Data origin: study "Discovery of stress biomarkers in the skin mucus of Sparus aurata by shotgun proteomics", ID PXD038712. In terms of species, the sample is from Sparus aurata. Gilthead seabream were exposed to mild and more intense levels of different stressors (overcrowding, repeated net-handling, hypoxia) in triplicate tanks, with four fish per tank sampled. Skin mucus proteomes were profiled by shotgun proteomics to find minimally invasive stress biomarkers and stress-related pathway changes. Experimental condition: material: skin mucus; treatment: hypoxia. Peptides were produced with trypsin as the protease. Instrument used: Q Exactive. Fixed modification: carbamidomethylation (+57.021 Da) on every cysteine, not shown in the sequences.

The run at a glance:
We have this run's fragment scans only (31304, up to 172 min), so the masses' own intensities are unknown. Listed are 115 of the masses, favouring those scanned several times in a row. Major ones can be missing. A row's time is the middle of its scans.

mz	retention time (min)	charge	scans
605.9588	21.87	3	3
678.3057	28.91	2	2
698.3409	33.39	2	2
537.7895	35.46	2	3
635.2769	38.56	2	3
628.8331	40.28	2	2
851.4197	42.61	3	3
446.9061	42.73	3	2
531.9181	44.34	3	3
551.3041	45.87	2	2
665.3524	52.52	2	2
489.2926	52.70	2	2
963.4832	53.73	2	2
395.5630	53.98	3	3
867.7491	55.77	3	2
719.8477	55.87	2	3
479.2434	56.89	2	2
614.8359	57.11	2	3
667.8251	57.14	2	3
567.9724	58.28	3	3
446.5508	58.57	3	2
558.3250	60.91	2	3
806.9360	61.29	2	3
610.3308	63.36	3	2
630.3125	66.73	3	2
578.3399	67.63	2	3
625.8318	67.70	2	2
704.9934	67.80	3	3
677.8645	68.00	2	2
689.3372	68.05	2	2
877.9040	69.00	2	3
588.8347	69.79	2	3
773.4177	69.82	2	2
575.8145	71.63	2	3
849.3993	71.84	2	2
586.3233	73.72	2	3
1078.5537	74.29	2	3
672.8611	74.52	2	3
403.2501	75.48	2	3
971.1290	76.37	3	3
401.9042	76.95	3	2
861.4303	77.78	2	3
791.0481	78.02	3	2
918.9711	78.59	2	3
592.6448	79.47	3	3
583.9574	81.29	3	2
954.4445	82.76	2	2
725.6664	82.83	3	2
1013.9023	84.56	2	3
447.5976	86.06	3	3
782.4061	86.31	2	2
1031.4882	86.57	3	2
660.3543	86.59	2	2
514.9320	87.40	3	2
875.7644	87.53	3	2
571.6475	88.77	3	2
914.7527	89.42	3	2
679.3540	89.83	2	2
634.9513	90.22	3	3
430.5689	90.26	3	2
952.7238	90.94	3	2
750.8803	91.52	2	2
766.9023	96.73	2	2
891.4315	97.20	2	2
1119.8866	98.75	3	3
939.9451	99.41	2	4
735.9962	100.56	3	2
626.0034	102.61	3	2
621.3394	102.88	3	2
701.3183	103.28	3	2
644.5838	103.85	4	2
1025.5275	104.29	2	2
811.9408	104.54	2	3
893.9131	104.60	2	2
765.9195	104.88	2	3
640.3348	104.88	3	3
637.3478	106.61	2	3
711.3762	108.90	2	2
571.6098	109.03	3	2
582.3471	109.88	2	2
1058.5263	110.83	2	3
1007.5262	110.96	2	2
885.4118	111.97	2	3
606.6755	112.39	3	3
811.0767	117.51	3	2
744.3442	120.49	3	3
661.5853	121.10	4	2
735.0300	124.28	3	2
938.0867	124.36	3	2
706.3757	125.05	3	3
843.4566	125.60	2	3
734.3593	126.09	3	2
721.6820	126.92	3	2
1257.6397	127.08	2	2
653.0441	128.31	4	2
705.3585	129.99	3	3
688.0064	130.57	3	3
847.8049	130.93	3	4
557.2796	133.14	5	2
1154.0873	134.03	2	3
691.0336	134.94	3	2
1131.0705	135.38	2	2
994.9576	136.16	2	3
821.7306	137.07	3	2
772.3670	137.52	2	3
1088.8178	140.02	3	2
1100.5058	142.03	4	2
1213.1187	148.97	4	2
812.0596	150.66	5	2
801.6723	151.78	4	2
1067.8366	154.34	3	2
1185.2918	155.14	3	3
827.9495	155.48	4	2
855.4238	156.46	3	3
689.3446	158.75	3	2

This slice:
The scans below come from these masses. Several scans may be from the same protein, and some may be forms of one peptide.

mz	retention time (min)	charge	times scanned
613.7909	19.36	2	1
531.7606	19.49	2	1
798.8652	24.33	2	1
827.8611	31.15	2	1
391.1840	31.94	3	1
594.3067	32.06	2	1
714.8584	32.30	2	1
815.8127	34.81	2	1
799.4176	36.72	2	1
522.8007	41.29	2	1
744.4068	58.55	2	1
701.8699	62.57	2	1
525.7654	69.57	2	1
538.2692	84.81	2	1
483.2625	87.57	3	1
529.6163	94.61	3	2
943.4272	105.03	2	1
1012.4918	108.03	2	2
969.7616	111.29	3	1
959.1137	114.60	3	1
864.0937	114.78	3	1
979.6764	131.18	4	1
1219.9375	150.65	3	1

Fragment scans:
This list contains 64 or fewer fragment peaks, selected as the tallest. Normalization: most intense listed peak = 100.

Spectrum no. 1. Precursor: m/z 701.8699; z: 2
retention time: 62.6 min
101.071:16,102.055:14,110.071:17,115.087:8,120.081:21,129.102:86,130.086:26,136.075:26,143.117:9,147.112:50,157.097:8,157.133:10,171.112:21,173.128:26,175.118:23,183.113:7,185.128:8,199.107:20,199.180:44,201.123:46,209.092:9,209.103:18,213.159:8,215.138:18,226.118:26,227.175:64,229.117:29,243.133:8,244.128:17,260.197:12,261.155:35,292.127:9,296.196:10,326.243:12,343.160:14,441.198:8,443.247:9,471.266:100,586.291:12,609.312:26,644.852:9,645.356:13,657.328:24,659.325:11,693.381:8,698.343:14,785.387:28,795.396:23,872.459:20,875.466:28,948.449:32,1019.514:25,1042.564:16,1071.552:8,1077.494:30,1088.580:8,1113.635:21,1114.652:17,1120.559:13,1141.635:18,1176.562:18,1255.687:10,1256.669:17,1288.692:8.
Putative peptide: LLVEYQADPQAR, 0.99
Source protein: Cyclin-dependent kinase inhibitor 2A/B (p15, inhibits CDK4) (cdkn2a/b, A0A671X0X5)
Peaks accounted for: imm Q at 101.071, imm E at 102.055, imm Y at 136.075, y_1 at 175.118, a_2 at 199.180, b_2 at 227.175, b_3 at 326.243, y_4 at 471.266, y_5 at 586.291, y_6 at 657.328, y_7 at 785.387, y_8 at 948.449, y_9 at 1077.494, y_10 at 1176.562

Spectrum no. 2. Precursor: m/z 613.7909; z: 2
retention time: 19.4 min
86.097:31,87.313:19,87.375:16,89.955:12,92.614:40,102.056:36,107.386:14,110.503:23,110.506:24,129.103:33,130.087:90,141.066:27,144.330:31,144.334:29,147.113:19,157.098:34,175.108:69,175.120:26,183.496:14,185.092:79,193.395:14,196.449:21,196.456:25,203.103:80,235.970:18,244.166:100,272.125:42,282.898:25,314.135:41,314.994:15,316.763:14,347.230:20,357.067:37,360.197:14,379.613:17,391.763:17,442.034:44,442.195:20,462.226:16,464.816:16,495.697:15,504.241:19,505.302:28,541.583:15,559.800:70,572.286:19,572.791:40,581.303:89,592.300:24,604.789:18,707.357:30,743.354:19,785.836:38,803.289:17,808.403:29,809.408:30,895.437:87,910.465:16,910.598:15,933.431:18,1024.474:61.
Putative peptide: TTESTSDSASLK, 0.99
Source protein: Beta/gamma crystallin 'Greek key' domain-containing protein (A0A671WJC7)
Peaks accounted for: imm L/I at 86.097, imm E at 102.056, y_1-H2O at 129.103, y_1-NH3 at 130.087, y_1 at 147.113, a_2 at 175.108, b_2-H2O at 185.092, b_2 at 203.103, b_3-H2O at 314.135, y_3 at 347.230, y_5 at 505.302, parent-H2O++ at 604.789, y_7 at 707.357, y_8 at 808.403, y_9 at 895.437, y_10 at 1024.474

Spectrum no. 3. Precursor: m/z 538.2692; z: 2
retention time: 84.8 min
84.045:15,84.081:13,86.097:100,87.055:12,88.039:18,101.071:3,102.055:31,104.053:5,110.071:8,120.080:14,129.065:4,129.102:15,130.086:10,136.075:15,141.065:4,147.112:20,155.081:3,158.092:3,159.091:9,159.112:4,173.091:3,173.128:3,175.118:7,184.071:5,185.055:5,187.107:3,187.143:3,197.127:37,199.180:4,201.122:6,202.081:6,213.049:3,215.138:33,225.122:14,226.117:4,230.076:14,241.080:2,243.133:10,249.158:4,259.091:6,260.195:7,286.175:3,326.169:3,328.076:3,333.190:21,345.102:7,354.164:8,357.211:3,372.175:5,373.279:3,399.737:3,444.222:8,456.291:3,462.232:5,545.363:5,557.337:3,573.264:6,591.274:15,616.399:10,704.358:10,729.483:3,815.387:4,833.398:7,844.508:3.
Putative peptide: ELEIEEWK, 0.99
Source protein: mitogen-activated protein kinase (mapk14b, A0A671WKI9)
Peaks accounted for: imm E-H2O at 84.045, imm K-NH3 at 84.081, imm L/I at 86.097, a_1 at 102.055, y_1-H2O at 129.102, y_1-NH3 at 130.086, y_1 at 147.112, imm W at 159.091, a_2 at 215.138, b_2-H2O at 225.122, internal EE-H2O at 241.080, b_2 at 243.133, internal EE at 259.091, y_2 at 333.190, b_3-H2O at 354.164, b_3 at 372.175, y_3-H2O at 444.222, y_3 at 462.232, y_4-H2O at 573.264, y_4 at 591.274, y_5 at 704.358, y_6-H2O at 815.387, y_6 at 833.398
Probably mixed in: NDDLATAILK, 2+, precursor 537.30. Ions: b_2 at 230.076, y_2 at 260.195, b_3 at 345.102, y_3 at 373.279, y_5 at 545.363, y_6 at 616.399, y_7 at 729.483, y_8 at 844.508

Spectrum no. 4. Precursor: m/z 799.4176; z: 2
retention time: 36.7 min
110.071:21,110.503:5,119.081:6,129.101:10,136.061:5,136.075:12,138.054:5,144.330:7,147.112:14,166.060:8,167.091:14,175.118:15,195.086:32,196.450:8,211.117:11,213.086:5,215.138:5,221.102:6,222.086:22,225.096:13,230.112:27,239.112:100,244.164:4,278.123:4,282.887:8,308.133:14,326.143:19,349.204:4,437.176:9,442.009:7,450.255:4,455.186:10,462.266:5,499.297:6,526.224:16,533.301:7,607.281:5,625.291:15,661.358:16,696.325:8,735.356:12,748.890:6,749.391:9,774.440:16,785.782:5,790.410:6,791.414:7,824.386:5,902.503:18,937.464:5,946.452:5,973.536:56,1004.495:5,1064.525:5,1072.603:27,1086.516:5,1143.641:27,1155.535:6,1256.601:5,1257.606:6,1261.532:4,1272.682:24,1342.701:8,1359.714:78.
Putative peptide: THSEAVAQLQATSVR, 0.99
Source protein: CAP-Gly domain containing linker protein 1 (CLIP1, A0A671VVG4)
Peaks accounted for: imm H at 110.071, y_1 at 175.118, a_2 at 211.117, b_2-H2O at 221.102, internal HS at 225.096, b_2 at 239.112, b_3-H2O at 308.133, b_3 at 326.143, b_4-H2O at 437.176, b_4 at 455.186, y_4 at 462.266, b_5 at 526.224, y_5 at 533.301, b_6-H2O at 607.281, b_6 at 625.291, y_6 at 661.358, b_7 at 696.325, y_14++ at 748.890, y_14++ isotope at 749.391, y_7 at 774.440, parent-H2O++ at 790.410, b_8 at 824.386, y_8 at 902.503, b_9 at 937.464, y_9 at 973.536, y_10 at 1072.603, y_11 at 1143.641, y_12 at 1272.682, y_13 at 1359.714

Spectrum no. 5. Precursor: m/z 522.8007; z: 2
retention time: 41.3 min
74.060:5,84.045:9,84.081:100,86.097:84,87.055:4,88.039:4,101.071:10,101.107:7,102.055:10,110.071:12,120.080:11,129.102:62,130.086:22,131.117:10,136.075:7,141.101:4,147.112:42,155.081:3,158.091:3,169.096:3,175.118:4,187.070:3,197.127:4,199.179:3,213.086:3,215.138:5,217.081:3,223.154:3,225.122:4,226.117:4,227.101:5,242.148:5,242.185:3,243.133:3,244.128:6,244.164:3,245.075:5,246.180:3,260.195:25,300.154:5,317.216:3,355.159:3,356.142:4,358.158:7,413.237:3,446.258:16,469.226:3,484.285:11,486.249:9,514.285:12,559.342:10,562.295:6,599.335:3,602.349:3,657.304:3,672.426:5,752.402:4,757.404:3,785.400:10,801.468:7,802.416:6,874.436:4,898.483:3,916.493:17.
Putative peptide: KDELIGEIK, 0.99
Source protein: D-3-phosphoglycerate dehydrogenase (PHGDH, A0A671YUI3)
Peaks accounted for: imm E-H2O at 84.045, imm K-NH3 at 84.081, imm L/I at 86.097, imm D at 88.039, a_1 at 101.107, imm E at 102.055, y_1-H2O at 129.102, y_1-NH3 at 130.086, y_1 at 147.112, internal GE at 187.070, internal EL-CO at 215.138, internal DE-CO at 217.081, internal EL-H2O at 225.122, b_2-H2O at 226.117, b_2-NH3 at 227.101, y_2-H2O at 242.185, internal EL at 243.133, b_2 at 244.128, internal DE at 245.075, y_2 at 260.195, internal IGE at 300.154, b_3-H2O at 355.159, b_3-NH3 at 356.142, internal DEL at 358.158, internal ELIG at 413.237, y_4 at 446.258, b_4-NH3 at 469.226, b_4 at 486.249, parent-NH3++ at 514.285, y_5 at 559.342, b_5 at 599.335, y_6 at 672.426, a_7 at 757.404, b_7 at 785.400, y_7 at 801.468, b_8 at 898.483, y_8 at 916.493

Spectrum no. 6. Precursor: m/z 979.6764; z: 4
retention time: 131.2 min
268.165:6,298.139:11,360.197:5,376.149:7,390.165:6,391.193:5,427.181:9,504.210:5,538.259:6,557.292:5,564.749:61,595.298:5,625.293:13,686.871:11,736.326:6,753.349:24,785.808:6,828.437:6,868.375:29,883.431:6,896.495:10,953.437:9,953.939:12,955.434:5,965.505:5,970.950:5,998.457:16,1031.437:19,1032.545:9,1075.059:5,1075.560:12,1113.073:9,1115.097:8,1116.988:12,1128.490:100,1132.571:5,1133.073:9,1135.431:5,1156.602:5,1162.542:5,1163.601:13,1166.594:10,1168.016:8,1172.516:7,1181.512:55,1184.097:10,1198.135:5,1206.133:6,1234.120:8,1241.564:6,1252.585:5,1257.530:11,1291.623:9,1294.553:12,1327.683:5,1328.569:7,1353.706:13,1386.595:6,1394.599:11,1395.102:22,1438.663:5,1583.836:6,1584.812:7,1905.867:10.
Putative peptide: ITAAEALAHSYFSQYHDPDDEPEAEPYDQSFESR, 0.90
Source protein: a variant or close relative of mitogen-activated protein kinase (mapk14b, A0A671WKI9)
Peaks accounted for: b_3-H2O at 268.165, internal PEA at 298.139, internal PYD at 376.149, internal EPY at 390.165, y_3 at 391.193, internal EPEA at 427.181, internal PYDQ at 504.210, y_4 at 538.259, b_6 at 557.292, y_9++ at 564.749, y_5 at 625.293, y_6-NH3 at 736.326, y_6 at 753.349, y_7 at 868.375, b_17++ at 953.437, b_17++ isotope at 953.939, b_10 at 965.505, y_8 at 1031.437, b_20++ at 1116.988, y_9 at 1128.490, b_21-H2O++ at 1172.516, b_21++ at 1181.512, y_10 at 1257.530, b_23++ at 1294.553, y_11 at 1328.569, b_25++ at 1394.599, b_25++ isotope at 1395.102, b_17 at 1905.867

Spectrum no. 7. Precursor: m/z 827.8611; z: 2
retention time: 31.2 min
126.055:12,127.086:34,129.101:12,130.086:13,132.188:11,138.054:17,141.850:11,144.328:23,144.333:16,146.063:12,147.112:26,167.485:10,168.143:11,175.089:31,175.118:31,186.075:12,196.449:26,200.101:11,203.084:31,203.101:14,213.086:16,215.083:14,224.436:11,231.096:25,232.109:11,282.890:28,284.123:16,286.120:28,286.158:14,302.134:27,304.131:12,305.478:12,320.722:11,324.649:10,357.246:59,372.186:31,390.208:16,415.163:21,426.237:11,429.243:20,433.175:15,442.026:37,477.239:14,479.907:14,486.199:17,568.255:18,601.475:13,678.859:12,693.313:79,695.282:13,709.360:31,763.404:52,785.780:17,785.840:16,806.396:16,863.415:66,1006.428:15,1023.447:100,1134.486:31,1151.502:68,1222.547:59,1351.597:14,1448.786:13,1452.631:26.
Putative peptide: AMTEAQCGLSESSQR, 0.99
Source protein: protein kinase C (PKN1, A0A671YE33)
Peaks accounted for: a_2 at 175.089, y_1 at 175.118, internal AQ at 200.101, b_2 at 203.084, internal TE-CO at 203.101, internal TE-H2O at 213.086, internal TE at 231.096, internal TEA-H2O at 284.123, b_3-H2O at 286.120, internal TEA at 302.134, b_3 at 304.131, y_3 at 390.208, b_4-H2O at 415.163, b_4 at 433.175, y_4 at 477.239, b_5-H2O at 486.199, y_6 at 693.313, y_7 at 806.396, y_8 at 863.415, y_9-NH3 at 1006.428, y_9 at 1023.447, y_10-NH3 at 1134.486, y_10 at 1151.502, y_11 at 1222.547, y_13 at 1452.631

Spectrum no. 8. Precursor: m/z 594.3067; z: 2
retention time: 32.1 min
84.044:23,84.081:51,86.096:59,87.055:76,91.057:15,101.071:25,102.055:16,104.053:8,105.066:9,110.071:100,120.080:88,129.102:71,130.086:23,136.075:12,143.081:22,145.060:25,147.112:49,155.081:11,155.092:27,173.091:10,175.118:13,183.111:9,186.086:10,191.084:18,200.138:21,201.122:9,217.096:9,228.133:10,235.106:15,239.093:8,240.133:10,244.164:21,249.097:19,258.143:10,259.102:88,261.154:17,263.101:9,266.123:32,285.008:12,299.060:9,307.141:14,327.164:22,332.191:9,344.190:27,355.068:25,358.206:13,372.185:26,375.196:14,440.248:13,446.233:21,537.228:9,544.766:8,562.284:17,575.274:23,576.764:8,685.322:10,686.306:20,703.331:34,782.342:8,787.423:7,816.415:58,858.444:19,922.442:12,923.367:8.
Putative peptide: SGNILQEANNK, 0.99
Source protein: Coronin (CORO2A, A0A671WN44)
Peaks accounted for: imm E-H2O at 84.044, imm K-NH3 at 84.081, imm L/I at 86.096, imm N at 87.055, imm Q at 101.071, imm E at 102.055, y_1-H2O at 129.102, y_1-NH3 at 130.086, b_2 at 145.060, y_1 at 147.112, b_3 at 259.102, y_2 at 261.154, a_4 at 344.190, b_4 at 372.185, y_3 at 375.196, y_4 at 446.233, y_5 at 575.274, y_6-H2O at 685.322, y_6-NH3 at 686.306, y_6 at 703.331, y_7 at 816.415

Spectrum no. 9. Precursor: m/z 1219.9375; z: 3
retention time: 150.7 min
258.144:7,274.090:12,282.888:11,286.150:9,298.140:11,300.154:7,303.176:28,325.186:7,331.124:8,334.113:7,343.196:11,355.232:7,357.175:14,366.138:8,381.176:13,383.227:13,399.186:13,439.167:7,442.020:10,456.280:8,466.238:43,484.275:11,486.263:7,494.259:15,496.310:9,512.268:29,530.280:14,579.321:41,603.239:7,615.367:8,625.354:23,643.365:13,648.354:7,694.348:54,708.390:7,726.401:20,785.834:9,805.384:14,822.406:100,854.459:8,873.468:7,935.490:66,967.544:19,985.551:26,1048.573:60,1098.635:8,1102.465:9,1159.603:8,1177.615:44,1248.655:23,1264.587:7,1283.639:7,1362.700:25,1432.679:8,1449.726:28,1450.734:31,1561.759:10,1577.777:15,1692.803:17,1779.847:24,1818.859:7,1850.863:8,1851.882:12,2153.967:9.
Putative peptide: ESVTLLTQLLQDYDSTASDQSNAELIQDLYQR, 0.90
Source protein: Golgi associated, gamma adaptin ear containing, ARF binding protein 1 (GGA1, A0A671UX14)
Peaks accounted for: y_2-NH3 at 286.150, b_3-H2O at 298.140, y_2 at 303.176, internal LTQ-H2O at 325.186, internal SDQ at 331.124, internal LTQ at 343.196, internal QLL at 355.232, internal LQD at 357.175, b_4-H2O at 399.186, internal LLTQ at 456.280, y_3 at 466.238, internal ELIQ at 484.275, b_5-H2O at 512.268, b_5 at 530.280, y_4 at 579.321, a_6 at 615.367, b_6-H2O at 625.354, b_6 at 643.365, y_5 at 694.348, b_7-H2O at 726.401, y_6-NH3 at 805.384, y_6 at 822.406, b_8-H2O at 854.459, y_7 at 935.490, b_9-H2O at 967.544, b_9 at 985.551, y_8 at 1048.573, b_10 at 1098.635, y_9-H2O at 1159.603, y_9 at 1177.615, y_10 at 1248.655, y_11 at 1362.700, y_12 at 1449.726, y_12 isotope at 1450.734, y_13 at 1577.777, y_14 at 1692.803, y_15 at 1779.847, y_16 at 1850.863, y_19 at 2153.967

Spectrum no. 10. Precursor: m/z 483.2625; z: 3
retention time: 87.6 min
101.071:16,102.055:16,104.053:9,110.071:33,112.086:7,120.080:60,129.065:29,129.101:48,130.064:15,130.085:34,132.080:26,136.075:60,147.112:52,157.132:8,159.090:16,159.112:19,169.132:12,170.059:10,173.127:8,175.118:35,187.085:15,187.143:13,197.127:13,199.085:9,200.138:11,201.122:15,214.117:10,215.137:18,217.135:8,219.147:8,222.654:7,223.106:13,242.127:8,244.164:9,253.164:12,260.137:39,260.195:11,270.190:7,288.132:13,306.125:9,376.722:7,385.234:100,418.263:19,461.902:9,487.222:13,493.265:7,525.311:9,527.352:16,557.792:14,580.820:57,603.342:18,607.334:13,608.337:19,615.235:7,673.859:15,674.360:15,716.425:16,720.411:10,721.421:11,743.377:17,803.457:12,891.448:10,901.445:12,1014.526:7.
Putative peptide: TWIRPGGFDTGLK, 0.99
Source protein: Probable cysteine--tRNA ligase, mitochondrial (cars2, A0A671U8D0)
Peaks accounted for: imm R-NH3 at 112.086, imm F at 120.080, y_1-H2O at 129.101, y_1-NH3 at 130.085, y_1 at 147.112, imm W at 159.090, y_3++ at 159.112, y_4-NH3++ at 201.122, a_2 at 260.137, y_2 at 260.195, b_2 at 288.132, y_4 at 418.263, y_11++ at 580.820, y_12++ at 673.859, y_12++ isotope at 674.360, y_9 at 891.448

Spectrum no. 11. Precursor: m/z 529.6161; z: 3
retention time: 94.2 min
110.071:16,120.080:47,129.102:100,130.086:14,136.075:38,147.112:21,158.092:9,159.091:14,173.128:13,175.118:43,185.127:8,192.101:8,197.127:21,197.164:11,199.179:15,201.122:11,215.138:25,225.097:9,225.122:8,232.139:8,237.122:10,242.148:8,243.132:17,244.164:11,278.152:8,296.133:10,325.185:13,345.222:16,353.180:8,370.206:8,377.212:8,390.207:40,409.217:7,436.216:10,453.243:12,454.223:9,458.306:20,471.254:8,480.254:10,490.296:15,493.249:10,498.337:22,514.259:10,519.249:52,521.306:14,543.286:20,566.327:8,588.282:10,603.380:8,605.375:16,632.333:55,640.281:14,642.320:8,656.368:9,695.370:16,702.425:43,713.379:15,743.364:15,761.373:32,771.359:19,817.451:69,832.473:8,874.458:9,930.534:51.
Putative peptide: QIQTLEIELESQR, 0.99
Source protein: Keratin 18a, tandem duplicate 1 (LOC115585319, A0A671U6B7) (or a close relative)
Peaks accounted for: y_1-NH3 at 158.092, y_1 at 175.118, b_2-NH3 at 225.122, b_2 at 242.148, b_3-NH3 at 353.180, b_3 at 370.206, y_3 at 390.207, b_4-H2O at 453.243, b_4-NH3 at 454.223, b_4 at 471.254, y_8-H2O++ at 493.249, y_4 at 519.249, b_5-H2O at 566.327, y_5 at 632.333, b_6-H2O at 695.370, b_6 at 713.379, y_6-H2O at 743.364, y_6 at 761.373, y_7 at 874.458

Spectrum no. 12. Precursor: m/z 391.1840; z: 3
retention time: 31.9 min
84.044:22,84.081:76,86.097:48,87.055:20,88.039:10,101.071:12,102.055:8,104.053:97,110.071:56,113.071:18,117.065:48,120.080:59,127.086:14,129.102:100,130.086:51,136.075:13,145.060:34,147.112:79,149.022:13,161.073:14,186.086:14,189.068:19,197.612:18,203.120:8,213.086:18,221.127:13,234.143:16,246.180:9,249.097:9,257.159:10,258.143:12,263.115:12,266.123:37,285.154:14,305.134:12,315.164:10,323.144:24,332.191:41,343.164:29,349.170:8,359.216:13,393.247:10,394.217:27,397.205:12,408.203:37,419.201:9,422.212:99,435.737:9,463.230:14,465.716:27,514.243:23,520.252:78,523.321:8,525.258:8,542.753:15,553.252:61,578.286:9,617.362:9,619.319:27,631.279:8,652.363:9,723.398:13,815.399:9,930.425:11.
Putative peptide: SGPDFRDYSK, 0.99
Source protein: Keratin 18a, tandem duplicate 1 (LOC115585319, A0A671U6B7) (or a close relative)
Peaks accounted for: imm K-NH3 at 84.081, imm D at 88.039, a_2 at 117.065, imm F at 120.080, y_1-H2O at 129.102, y_1-NH3 at 130.086, imm Y at 136.075, b_2 at 145.060, y_1 at 147.112, y_2 at 234.143, y_8+++ at 343.164, y_3 at 397.205, y_6++ at 408.203, internal DFR at 419.201, y_7++ at 465.716, y_8++ at 514.243, y_9++ at 542.753, internal PDFRD at 631.279, y_6 at 815.399, y_7 at 930.425

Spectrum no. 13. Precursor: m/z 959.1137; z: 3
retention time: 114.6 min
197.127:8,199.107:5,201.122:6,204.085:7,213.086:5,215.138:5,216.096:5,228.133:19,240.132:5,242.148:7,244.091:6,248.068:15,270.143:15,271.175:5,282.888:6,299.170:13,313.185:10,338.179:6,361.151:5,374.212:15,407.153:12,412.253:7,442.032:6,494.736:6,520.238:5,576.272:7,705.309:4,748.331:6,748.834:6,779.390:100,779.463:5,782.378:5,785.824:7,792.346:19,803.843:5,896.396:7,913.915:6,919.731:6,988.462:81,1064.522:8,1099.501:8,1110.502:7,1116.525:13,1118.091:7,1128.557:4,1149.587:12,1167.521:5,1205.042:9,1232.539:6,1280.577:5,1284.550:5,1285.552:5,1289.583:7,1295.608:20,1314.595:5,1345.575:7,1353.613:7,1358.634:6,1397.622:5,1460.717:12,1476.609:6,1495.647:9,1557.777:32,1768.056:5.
Putative peptide: AVGALMNMVYHGNCQLQPVSESDGAAR, 0.90
Source protein: Probable cysteine--tRNA ligase, mitochondrial (cars2, A0A671U8D0)
Peaks accounted for: b_3 at 228.133, internal GAL at 242.148, internal DGA at 244.091, a_4 at 271.175, b_4 at 299.170, y_4 at 374.212, b_5 at 412.253, y_10++ at 494.736, y_6 at 576.272, y_7 at 705.309, y_8 at 792.346, y_10 at 988.462, y_11-NH3 at 1099.501, y_11 at 1116.525, y_22++ at 1232.539, y_23-NH3++ at 1280.577, b_13 at 1358.634

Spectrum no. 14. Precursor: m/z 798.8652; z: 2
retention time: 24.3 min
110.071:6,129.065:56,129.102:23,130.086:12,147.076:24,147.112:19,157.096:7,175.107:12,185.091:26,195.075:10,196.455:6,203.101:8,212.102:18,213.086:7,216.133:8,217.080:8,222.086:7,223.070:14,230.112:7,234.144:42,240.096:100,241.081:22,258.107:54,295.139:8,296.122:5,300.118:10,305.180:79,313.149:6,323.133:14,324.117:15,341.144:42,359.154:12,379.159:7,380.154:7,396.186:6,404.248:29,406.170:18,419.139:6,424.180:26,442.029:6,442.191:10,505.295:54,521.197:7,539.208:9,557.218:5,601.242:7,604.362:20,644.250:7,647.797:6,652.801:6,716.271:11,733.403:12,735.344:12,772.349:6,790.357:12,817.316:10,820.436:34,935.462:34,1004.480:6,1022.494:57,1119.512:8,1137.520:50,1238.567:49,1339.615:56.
Putative peptide: EQTTDSDSEVTVASK, 0.99
Source protein: Beta/gamma crystallin 'Greek key' domain-containing protein (A0A671WJC7)
Peaks accounted for: y_1-H2O at 129.102, y_1-NH3 at 130.086, y_1 at 147.112, internal TT-CO at 175.107, internal TT-H2O at 185.091, internal TT at 203.101, y_2-H2O at 216.133, internal TD at 217.080, a_2 at 230.112, y_2 at 234.144, b_2-H2O at 240.096, b_2-NH3 at 241.081, b_2 at 258.107, y_3 at 305.180, b_3-H2O at 341.144, b_3 at 359.154, y_4 at 404.248, internal TDSD at 419.139, b_4-H2O at 442.191, y_5 at 505.295, b_5-H2O at 557.218, y_6 at 604.362, b_6-H2O at 644.250, y_7 at 733.403, y_8 at 820.436, y_9 at 935.462, y_10-H2O at 1004.480, y_10 at 1022.494, y_11-H2O at 1119.512, y_11 at 1137.520, y_12 at 1238.567, y_13 at 1339.615

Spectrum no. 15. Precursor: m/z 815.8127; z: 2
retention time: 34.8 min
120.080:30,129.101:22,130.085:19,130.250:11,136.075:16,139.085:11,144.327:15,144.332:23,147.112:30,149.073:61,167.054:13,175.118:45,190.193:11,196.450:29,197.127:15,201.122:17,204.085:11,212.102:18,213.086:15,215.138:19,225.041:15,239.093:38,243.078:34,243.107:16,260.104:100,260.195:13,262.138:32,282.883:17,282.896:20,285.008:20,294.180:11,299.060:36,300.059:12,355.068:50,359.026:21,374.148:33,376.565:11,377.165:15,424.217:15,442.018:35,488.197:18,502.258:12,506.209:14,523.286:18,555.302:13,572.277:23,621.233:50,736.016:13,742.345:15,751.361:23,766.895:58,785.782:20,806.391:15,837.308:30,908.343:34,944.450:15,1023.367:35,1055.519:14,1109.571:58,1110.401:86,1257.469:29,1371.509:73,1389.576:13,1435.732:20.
Putative peptide: MQNFSDASEDEDDK, 0.99
Source protein: Serine/threonine-protein kinase Sgk1 (SGK3, A0A671YLF5)
Peaks accounted for: imm F at 120.080, y_1-H2O at 129.101, y_1-NH3 at 130.085, y_1 at 147.112, b_2-NH3 at 243.078, b_2 at 260.104, y_2 at 262.138, b_3 at 374.148, y_3 at 377.165, y_4-H2O at 488.197, y_4 at 506.209, y_5 at 621.233, y_7 at 837.308, y_8 at 908.343, y_9 at 1023.367, y_10 at 1110.401, y_11 at 1257.469, y_12 at 1371.509

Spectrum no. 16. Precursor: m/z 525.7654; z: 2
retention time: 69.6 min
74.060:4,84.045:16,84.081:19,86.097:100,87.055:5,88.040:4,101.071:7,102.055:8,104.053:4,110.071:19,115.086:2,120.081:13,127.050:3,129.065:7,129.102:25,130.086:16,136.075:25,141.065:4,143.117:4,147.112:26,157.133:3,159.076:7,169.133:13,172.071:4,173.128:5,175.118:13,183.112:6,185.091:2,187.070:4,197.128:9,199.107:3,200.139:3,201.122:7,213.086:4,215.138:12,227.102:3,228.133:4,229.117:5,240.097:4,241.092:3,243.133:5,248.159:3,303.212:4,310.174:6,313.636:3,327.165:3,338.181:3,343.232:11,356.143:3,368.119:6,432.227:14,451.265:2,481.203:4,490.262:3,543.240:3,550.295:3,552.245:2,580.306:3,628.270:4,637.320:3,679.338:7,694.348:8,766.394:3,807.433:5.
Putative peptide: GNSLEEFVR, 0.75 / DDHLFLYK, 0.15
Source protein: Fibronectin (FN1, A0A671XRQ1), if the peptide is right
Fragments explained for the first candidate: imm E-H2O at 84.045, imm L/I at 86.097, imm N at 87.055, imm E at 102.055, imm F at 120.081, b_2 at 172.071, y_1 at 175.118, b_3-H2O at 241.092, y_4 at 550.295, y_5 at 679.338

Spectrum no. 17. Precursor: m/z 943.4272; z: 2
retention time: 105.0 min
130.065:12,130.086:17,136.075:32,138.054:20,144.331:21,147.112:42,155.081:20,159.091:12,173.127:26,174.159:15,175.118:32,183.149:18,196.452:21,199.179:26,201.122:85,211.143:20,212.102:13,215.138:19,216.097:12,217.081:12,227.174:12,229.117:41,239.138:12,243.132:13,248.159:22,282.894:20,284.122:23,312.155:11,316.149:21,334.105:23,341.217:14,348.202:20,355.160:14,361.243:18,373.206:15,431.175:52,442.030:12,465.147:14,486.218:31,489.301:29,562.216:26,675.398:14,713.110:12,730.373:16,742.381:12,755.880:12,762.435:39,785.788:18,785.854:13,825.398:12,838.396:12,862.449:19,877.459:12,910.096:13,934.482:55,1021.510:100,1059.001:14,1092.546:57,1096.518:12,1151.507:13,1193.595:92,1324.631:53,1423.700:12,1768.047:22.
Putative peptide: DISDMMTASGDSSVQLTK, 0.99
Source protein: CAP-Gly domain containing linker protein 1 (CLIP1, A0A671VVG4)
Peaks accounted for: y_1-NH3 at 130.086, y_1 at 147.112, a_2 at 201.122, internal LT at 215.138, internal ASG at 216.097, b_2 at 229.117, y_2 at 248.159, b_3 at 316.149, internal SDM at 334.105, internal VQL at 341.217, y_3 at 361.243, b_4 at 431.175, internal SDMM at 465.147, y_4 at 489.301, b_5 at 562.216, y_6 at 675.398, y_7 at 762.435, y_15++ at 785.854, y_8 at 877.459, y_9 at 934.482, y_10 at 1021.510, y_11 at 1092.546, y_12 at 1193.595, y_13 at 1324.631

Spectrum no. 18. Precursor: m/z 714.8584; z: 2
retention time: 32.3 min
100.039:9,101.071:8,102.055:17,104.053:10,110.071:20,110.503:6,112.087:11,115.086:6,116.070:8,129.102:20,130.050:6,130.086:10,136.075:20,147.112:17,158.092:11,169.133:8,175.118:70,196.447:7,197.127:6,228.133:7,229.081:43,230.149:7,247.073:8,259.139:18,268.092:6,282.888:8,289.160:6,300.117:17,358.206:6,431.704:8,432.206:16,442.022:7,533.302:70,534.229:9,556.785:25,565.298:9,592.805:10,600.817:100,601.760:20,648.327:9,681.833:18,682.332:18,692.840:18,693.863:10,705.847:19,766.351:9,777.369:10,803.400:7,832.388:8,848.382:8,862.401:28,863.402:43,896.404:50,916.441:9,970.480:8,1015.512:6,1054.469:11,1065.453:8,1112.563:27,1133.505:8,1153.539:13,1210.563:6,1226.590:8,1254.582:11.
Putative peptide: [+42.0106]-GEAPVREDGTVTR, 0.99
Source protein: SH2 domain containing 5 (sh2d5, A0A671YF25)
Peaks accounted for: b_1 at 100.039, imm E at 102.055, imm R-NH3 at 112.087, y_1-NH3 at 158.092, internal PV-CO at 169.133, y_1 at 175.118, internal PV at 197.127, b_2 at 229.081, y_2-NH3 at 259.139, b_3 at 300.117, y_3-NH3 at 358.206, y_5 at 533.302, y_10-NH3++ at 556.785, y_10++ at 565.298, y_11++ at 600.817, y_6 at 648.327, parent-H2O++ at 705.847, y_7 at 777.369, b_8 at 896.404, y_8-NH3 at 916.441, y_9-NH3 at 1015.512, b_10 at 1054.469, y_10-NH3 at 1112.563, b_11 at 1153.539, a_12 at 1226.590, b_12 at 1254.582

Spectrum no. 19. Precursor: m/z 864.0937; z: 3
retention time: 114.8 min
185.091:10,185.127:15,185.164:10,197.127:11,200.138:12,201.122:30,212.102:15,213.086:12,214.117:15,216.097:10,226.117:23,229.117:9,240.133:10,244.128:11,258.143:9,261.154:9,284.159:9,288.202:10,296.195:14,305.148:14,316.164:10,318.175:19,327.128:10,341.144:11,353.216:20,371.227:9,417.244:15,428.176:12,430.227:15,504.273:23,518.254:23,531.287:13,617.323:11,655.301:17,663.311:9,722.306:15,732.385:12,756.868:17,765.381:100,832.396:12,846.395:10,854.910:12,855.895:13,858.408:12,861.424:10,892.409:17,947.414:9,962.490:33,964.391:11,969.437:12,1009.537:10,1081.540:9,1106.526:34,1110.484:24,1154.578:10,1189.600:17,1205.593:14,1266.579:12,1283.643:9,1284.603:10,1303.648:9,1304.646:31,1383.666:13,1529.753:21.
Putative peptide: no confident match

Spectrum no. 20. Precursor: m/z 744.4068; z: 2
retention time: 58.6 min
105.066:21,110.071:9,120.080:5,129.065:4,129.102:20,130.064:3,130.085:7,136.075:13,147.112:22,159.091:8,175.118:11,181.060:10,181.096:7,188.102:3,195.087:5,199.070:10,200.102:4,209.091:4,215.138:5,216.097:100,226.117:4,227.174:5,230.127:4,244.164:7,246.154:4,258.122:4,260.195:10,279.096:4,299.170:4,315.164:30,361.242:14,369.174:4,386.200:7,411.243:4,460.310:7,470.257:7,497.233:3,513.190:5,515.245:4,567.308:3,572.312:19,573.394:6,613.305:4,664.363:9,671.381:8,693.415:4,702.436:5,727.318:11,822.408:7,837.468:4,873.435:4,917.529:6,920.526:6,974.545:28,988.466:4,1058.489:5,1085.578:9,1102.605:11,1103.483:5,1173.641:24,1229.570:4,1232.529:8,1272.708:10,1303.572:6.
Putative peptide: SQVAQGSQELVTLK, 0.99
Source protein: CAP-Gly domain containing linker protein 1 (CLIP1, A0A671VVG4)
Peaks accounted for: y_1-H2O at 129.102, y_1-NH3 at 130.085, y_1 at 147.112, a_2 at 188.102, b_2-NH3 at 199.070, internal AQ at 200.102, internal TL at 215.138, b_2 at 216.097, y_2 at 260.195, internal QVA at 299.170, b_3 at 315.164, y_3 at 361.242, b_4-NH3 at 369.174, b_4 at 386.200, y_4 at 460.310, internal QELV at 470.257, b_5-NH3 at 497.233, y_5 at 573.394, y_6 at 702.436, y_8 at 917.529, y_9 at 974.545, y_10-NH3 at 1085.578, y_10 at 1102.605, y_11 at 1173.641, y_12 at 1272.708

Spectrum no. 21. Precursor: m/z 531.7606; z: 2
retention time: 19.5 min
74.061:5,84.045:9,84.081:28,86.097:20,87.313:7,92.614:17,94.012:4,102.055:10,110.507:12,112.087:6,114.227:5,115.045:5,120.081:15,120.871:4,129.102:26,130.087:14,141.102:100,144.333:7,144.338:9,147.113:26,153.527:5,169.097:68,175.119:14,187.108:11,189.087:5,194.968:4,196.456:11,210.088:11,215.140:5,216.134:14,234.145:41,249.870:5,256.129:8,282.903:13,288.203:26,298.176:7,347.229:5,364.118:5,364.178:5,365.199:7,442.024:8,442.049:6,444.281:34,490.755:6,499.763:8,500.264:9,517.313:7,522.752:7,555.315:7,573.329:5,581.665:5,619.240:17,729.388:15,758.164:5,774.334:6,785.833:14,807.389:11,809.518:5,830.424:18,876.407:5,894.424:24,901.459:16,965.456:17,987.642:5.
Putative peptide: PASSM[+15.9949]EPISK, 0.99
Source protein: Cytokine-like nuclear factor N-PAC (GLYR1, A0A671UST6)
Peaks accounted for: imm E-H2O at 84.045, imm K-NH3 at 84.081, imm L/I at 86.097, imm E at 102.055, y_1-H2O at 129.102, y_1-NH3 at 130.087, a_2 at 141.102, y_1 at 147.113, b_2 at 169.097, y_2-H2O at 216.134, y_2 at 234.145, b_3 at 256.129, internal PIS at 298.176, y_3 at 347.229, internal SM[+15.9949]E at 364.118, y_4 at 444.281, parent-CH4SO++ at 499.763, parent-CH4SO++ isotope at 500.264, parent-H2O++ at 522.752, y_5-H2O at 555.315, y_5 at 573.329, b_6 at 619.240, y_7 at 807.389, y_8-CH4SO at 830.424, y_8-H2O at 876.407, y_8 at 894.424, y_9-CH4SO at 901.459, y_9 at 965.456

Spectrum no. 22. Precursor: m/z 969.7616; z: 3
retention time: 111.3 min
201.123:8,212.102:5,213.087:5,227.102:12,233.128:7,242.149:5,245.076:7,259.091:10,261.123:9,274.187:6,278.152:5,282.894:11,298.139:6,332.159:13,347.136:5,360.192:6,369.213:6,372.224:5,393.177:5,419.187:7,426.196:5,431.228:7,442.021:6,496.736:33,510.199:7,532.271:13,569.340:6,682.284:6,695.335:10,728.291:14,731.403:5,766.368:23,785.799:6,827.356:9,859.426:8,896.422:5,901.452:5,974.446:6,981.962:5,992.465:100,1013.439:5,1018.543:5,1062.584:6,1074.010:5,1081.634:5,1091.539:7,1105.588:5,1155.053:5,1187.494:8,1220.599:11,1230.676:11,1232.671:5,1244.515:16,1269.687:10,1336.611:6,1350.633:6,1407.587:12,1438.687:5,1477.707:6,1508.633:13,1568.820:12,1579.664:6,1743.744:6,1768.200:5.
Putative peptide: no peptide assigned

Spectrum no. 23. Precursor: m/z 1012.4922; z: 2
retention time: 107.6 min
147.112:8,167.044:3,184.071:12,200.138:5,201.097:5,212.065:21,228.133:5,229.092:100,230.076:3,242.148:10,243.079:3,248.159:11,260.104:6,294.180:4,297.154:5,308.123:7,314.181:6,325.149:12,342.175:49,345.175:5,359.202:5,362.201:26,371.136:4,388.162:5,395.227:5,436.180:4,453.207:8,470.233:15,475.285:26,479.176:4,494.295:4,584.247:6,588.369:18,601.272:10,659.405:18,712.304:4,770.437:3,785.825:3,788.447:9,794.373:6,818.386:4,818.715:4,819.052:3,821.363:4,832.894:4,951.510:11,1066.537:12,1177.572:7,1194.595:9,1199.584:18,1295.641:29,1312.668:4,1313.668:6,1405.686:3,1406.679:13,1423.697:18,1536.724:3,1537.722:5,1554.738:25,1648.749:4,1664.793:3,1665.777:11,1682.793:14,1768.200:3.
Putative peptide: NNIQMQTQDYEALLNTK, 0.99
Source protein: Keratin 18a, tandem duplicate 1 (LOC115585319, A0A671U6B7) (or a close relative)
Peaks accounted for: y_1 at 147.112, internal NI-CO at 200.138, a_2 at 201.097, b_2-NH3 at 212.065, internal NI at 228.133, b_2 at 229.092, internal IQ at 242.148, y_2 at 248.159, internal QM at 260.104, a_3 at 314.181, b_3-NH3 at 325.149, b_3 at 342.175, y_3-NH3 at 345.175, y_3 at 362.201, internal QMQ at 388.162, b_4-NH3 at 453.207, b_4 at 470.233, y_4 at 475.285, internal DYEA at 479.176, b_5-NH3 at 584.247, y_5 at 588.369, b_5 at 601.272, y_6 at 659.405, b_6-NH3 at 712.304, y_7-H2O at 770.437, y_7 at 788.447, y_14-H2O++ at 832.894, y_8 at 951.510, y_9 at 1066.537, y_10-NH3 at 1177.572, y_10 at 1194.595, y_11 at 1295.641, y_12-H2O at 1405.686, y_12-NH3 at 1406.679, y_12 at 1423.697, y_13-H2O at 1536.724, y_13-NH3 at 1537.722, y_13 at 1554.738, y_14-H2O at 1664.793, y_14-NH3 at 1665.777, y_14 at 1682.793

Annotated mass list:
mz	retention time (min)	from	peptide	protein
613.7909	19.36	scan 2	TTESTSDSASLK	Beta/gamma crystallin 'Greek key' domain-containing protein (A0A671WJC7)
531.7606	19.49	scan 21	PASSM[+15.9949]EPISK	GLYR1
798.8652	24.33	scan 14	EQTTDSDSEVTVASK	Beta/gamma crystallin 'Greek key' domain-containing protein (A0A671WJC7)
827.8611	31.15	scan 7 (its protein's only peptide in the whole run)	AMTEAQCGLSESSQR	PKN1 (rests on one peptide)
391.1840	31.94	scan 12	SGPDFRDYSK	Keratin 18a, tandem duplicate 1 (A0A671U6B7) (or a close relative)
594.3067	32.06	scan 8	SGNILQEANNK	CORO2A
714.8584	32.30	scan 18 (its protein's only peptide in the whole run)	[+42.0106]-GEAPVREDGTVTR	sh2d5 (rests on one peptide)
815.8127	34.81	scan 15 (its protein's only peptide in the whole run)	MQNFSDASEDEDDK	SGK3 (rests on one peptide)
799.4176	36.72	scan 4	THSEAVAQLQATSVR	CLIP1
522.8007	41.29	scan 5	KDELIGEIK	PHGDH
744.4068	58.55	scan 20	SQVAQGSQELVTLK	CLIP1
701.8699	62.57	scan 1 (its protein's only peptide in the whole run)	LLVEYQADPQAR	cdkn2a/b (rests on one peptide)
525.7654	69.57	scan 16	GNSLEEFVR (uncertain)	FN1, if the peptide is right
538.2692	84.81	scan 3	ELEIEEWK	mapk14b
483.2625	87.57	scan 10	TWIRPGGFDTGLK	cars2
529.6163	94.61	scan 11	QIQTLEIELESQR	Keratin 18a, tandem duplicate 1 (A0A671U6B7) (or a close relative)
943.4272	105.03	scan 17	DISDMMTASGDSSVQLTK	CLIP1
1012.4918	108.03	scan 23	NNIQMQTQDYEALLNTK	Keratin 18a, tandem duplicate 1 (A0A671U6B7) (or a close relative)
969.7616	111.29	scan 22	unlabelled	-
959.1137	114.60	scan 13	AVGALMNMVYHGNCQLQPVSESDGAAR	cars2
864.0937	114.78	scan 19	unlabelled	-
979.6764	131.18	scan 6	ITAAEALAHSYFSQYHDPDDEPEAEPYDQSFESR	a variant or close relative of mapk14b
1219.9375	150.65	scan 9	ESVTLLTQLLQDYDSTASDQSNAELIQDLYQR	GGA1

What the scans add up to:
- Scans 2 and 14: 2 peptides of Beta/gamma crystallin 'Greek key' domain-containing protein (A0A671WJC7). These scans cover residues 30-44 and 610-621 of its 1578 residues.
- Scans 3 and 6: 2 peptides of mitogen-activated protein kinase (mapk14b, A0A671WKI9) or of its close relatives.
- Scans 4, 17 and 20: 3 peptides of CAP-Gly domain containing linker protein 1 (CLIP1, A0A671VVG4). These scans cover residues 563-577, 755-768 and 896-913 of its 2240 residues.
- Scans 10 and 13: 2 peptides of Probable cysteine--tRNA ligase, mitochondrial (cars2, A0A671U8D0). These scans cover residues 44-56 and 434-460 of its 593 residues.
- Scans 11, 12 and 23: 3 peptides of Keratin 18a, tandem duplicate 1 (LOC115585319, A0A671U6B7). These scans cover residues 120-129, 303-315 and 355-371 of its 427 residues.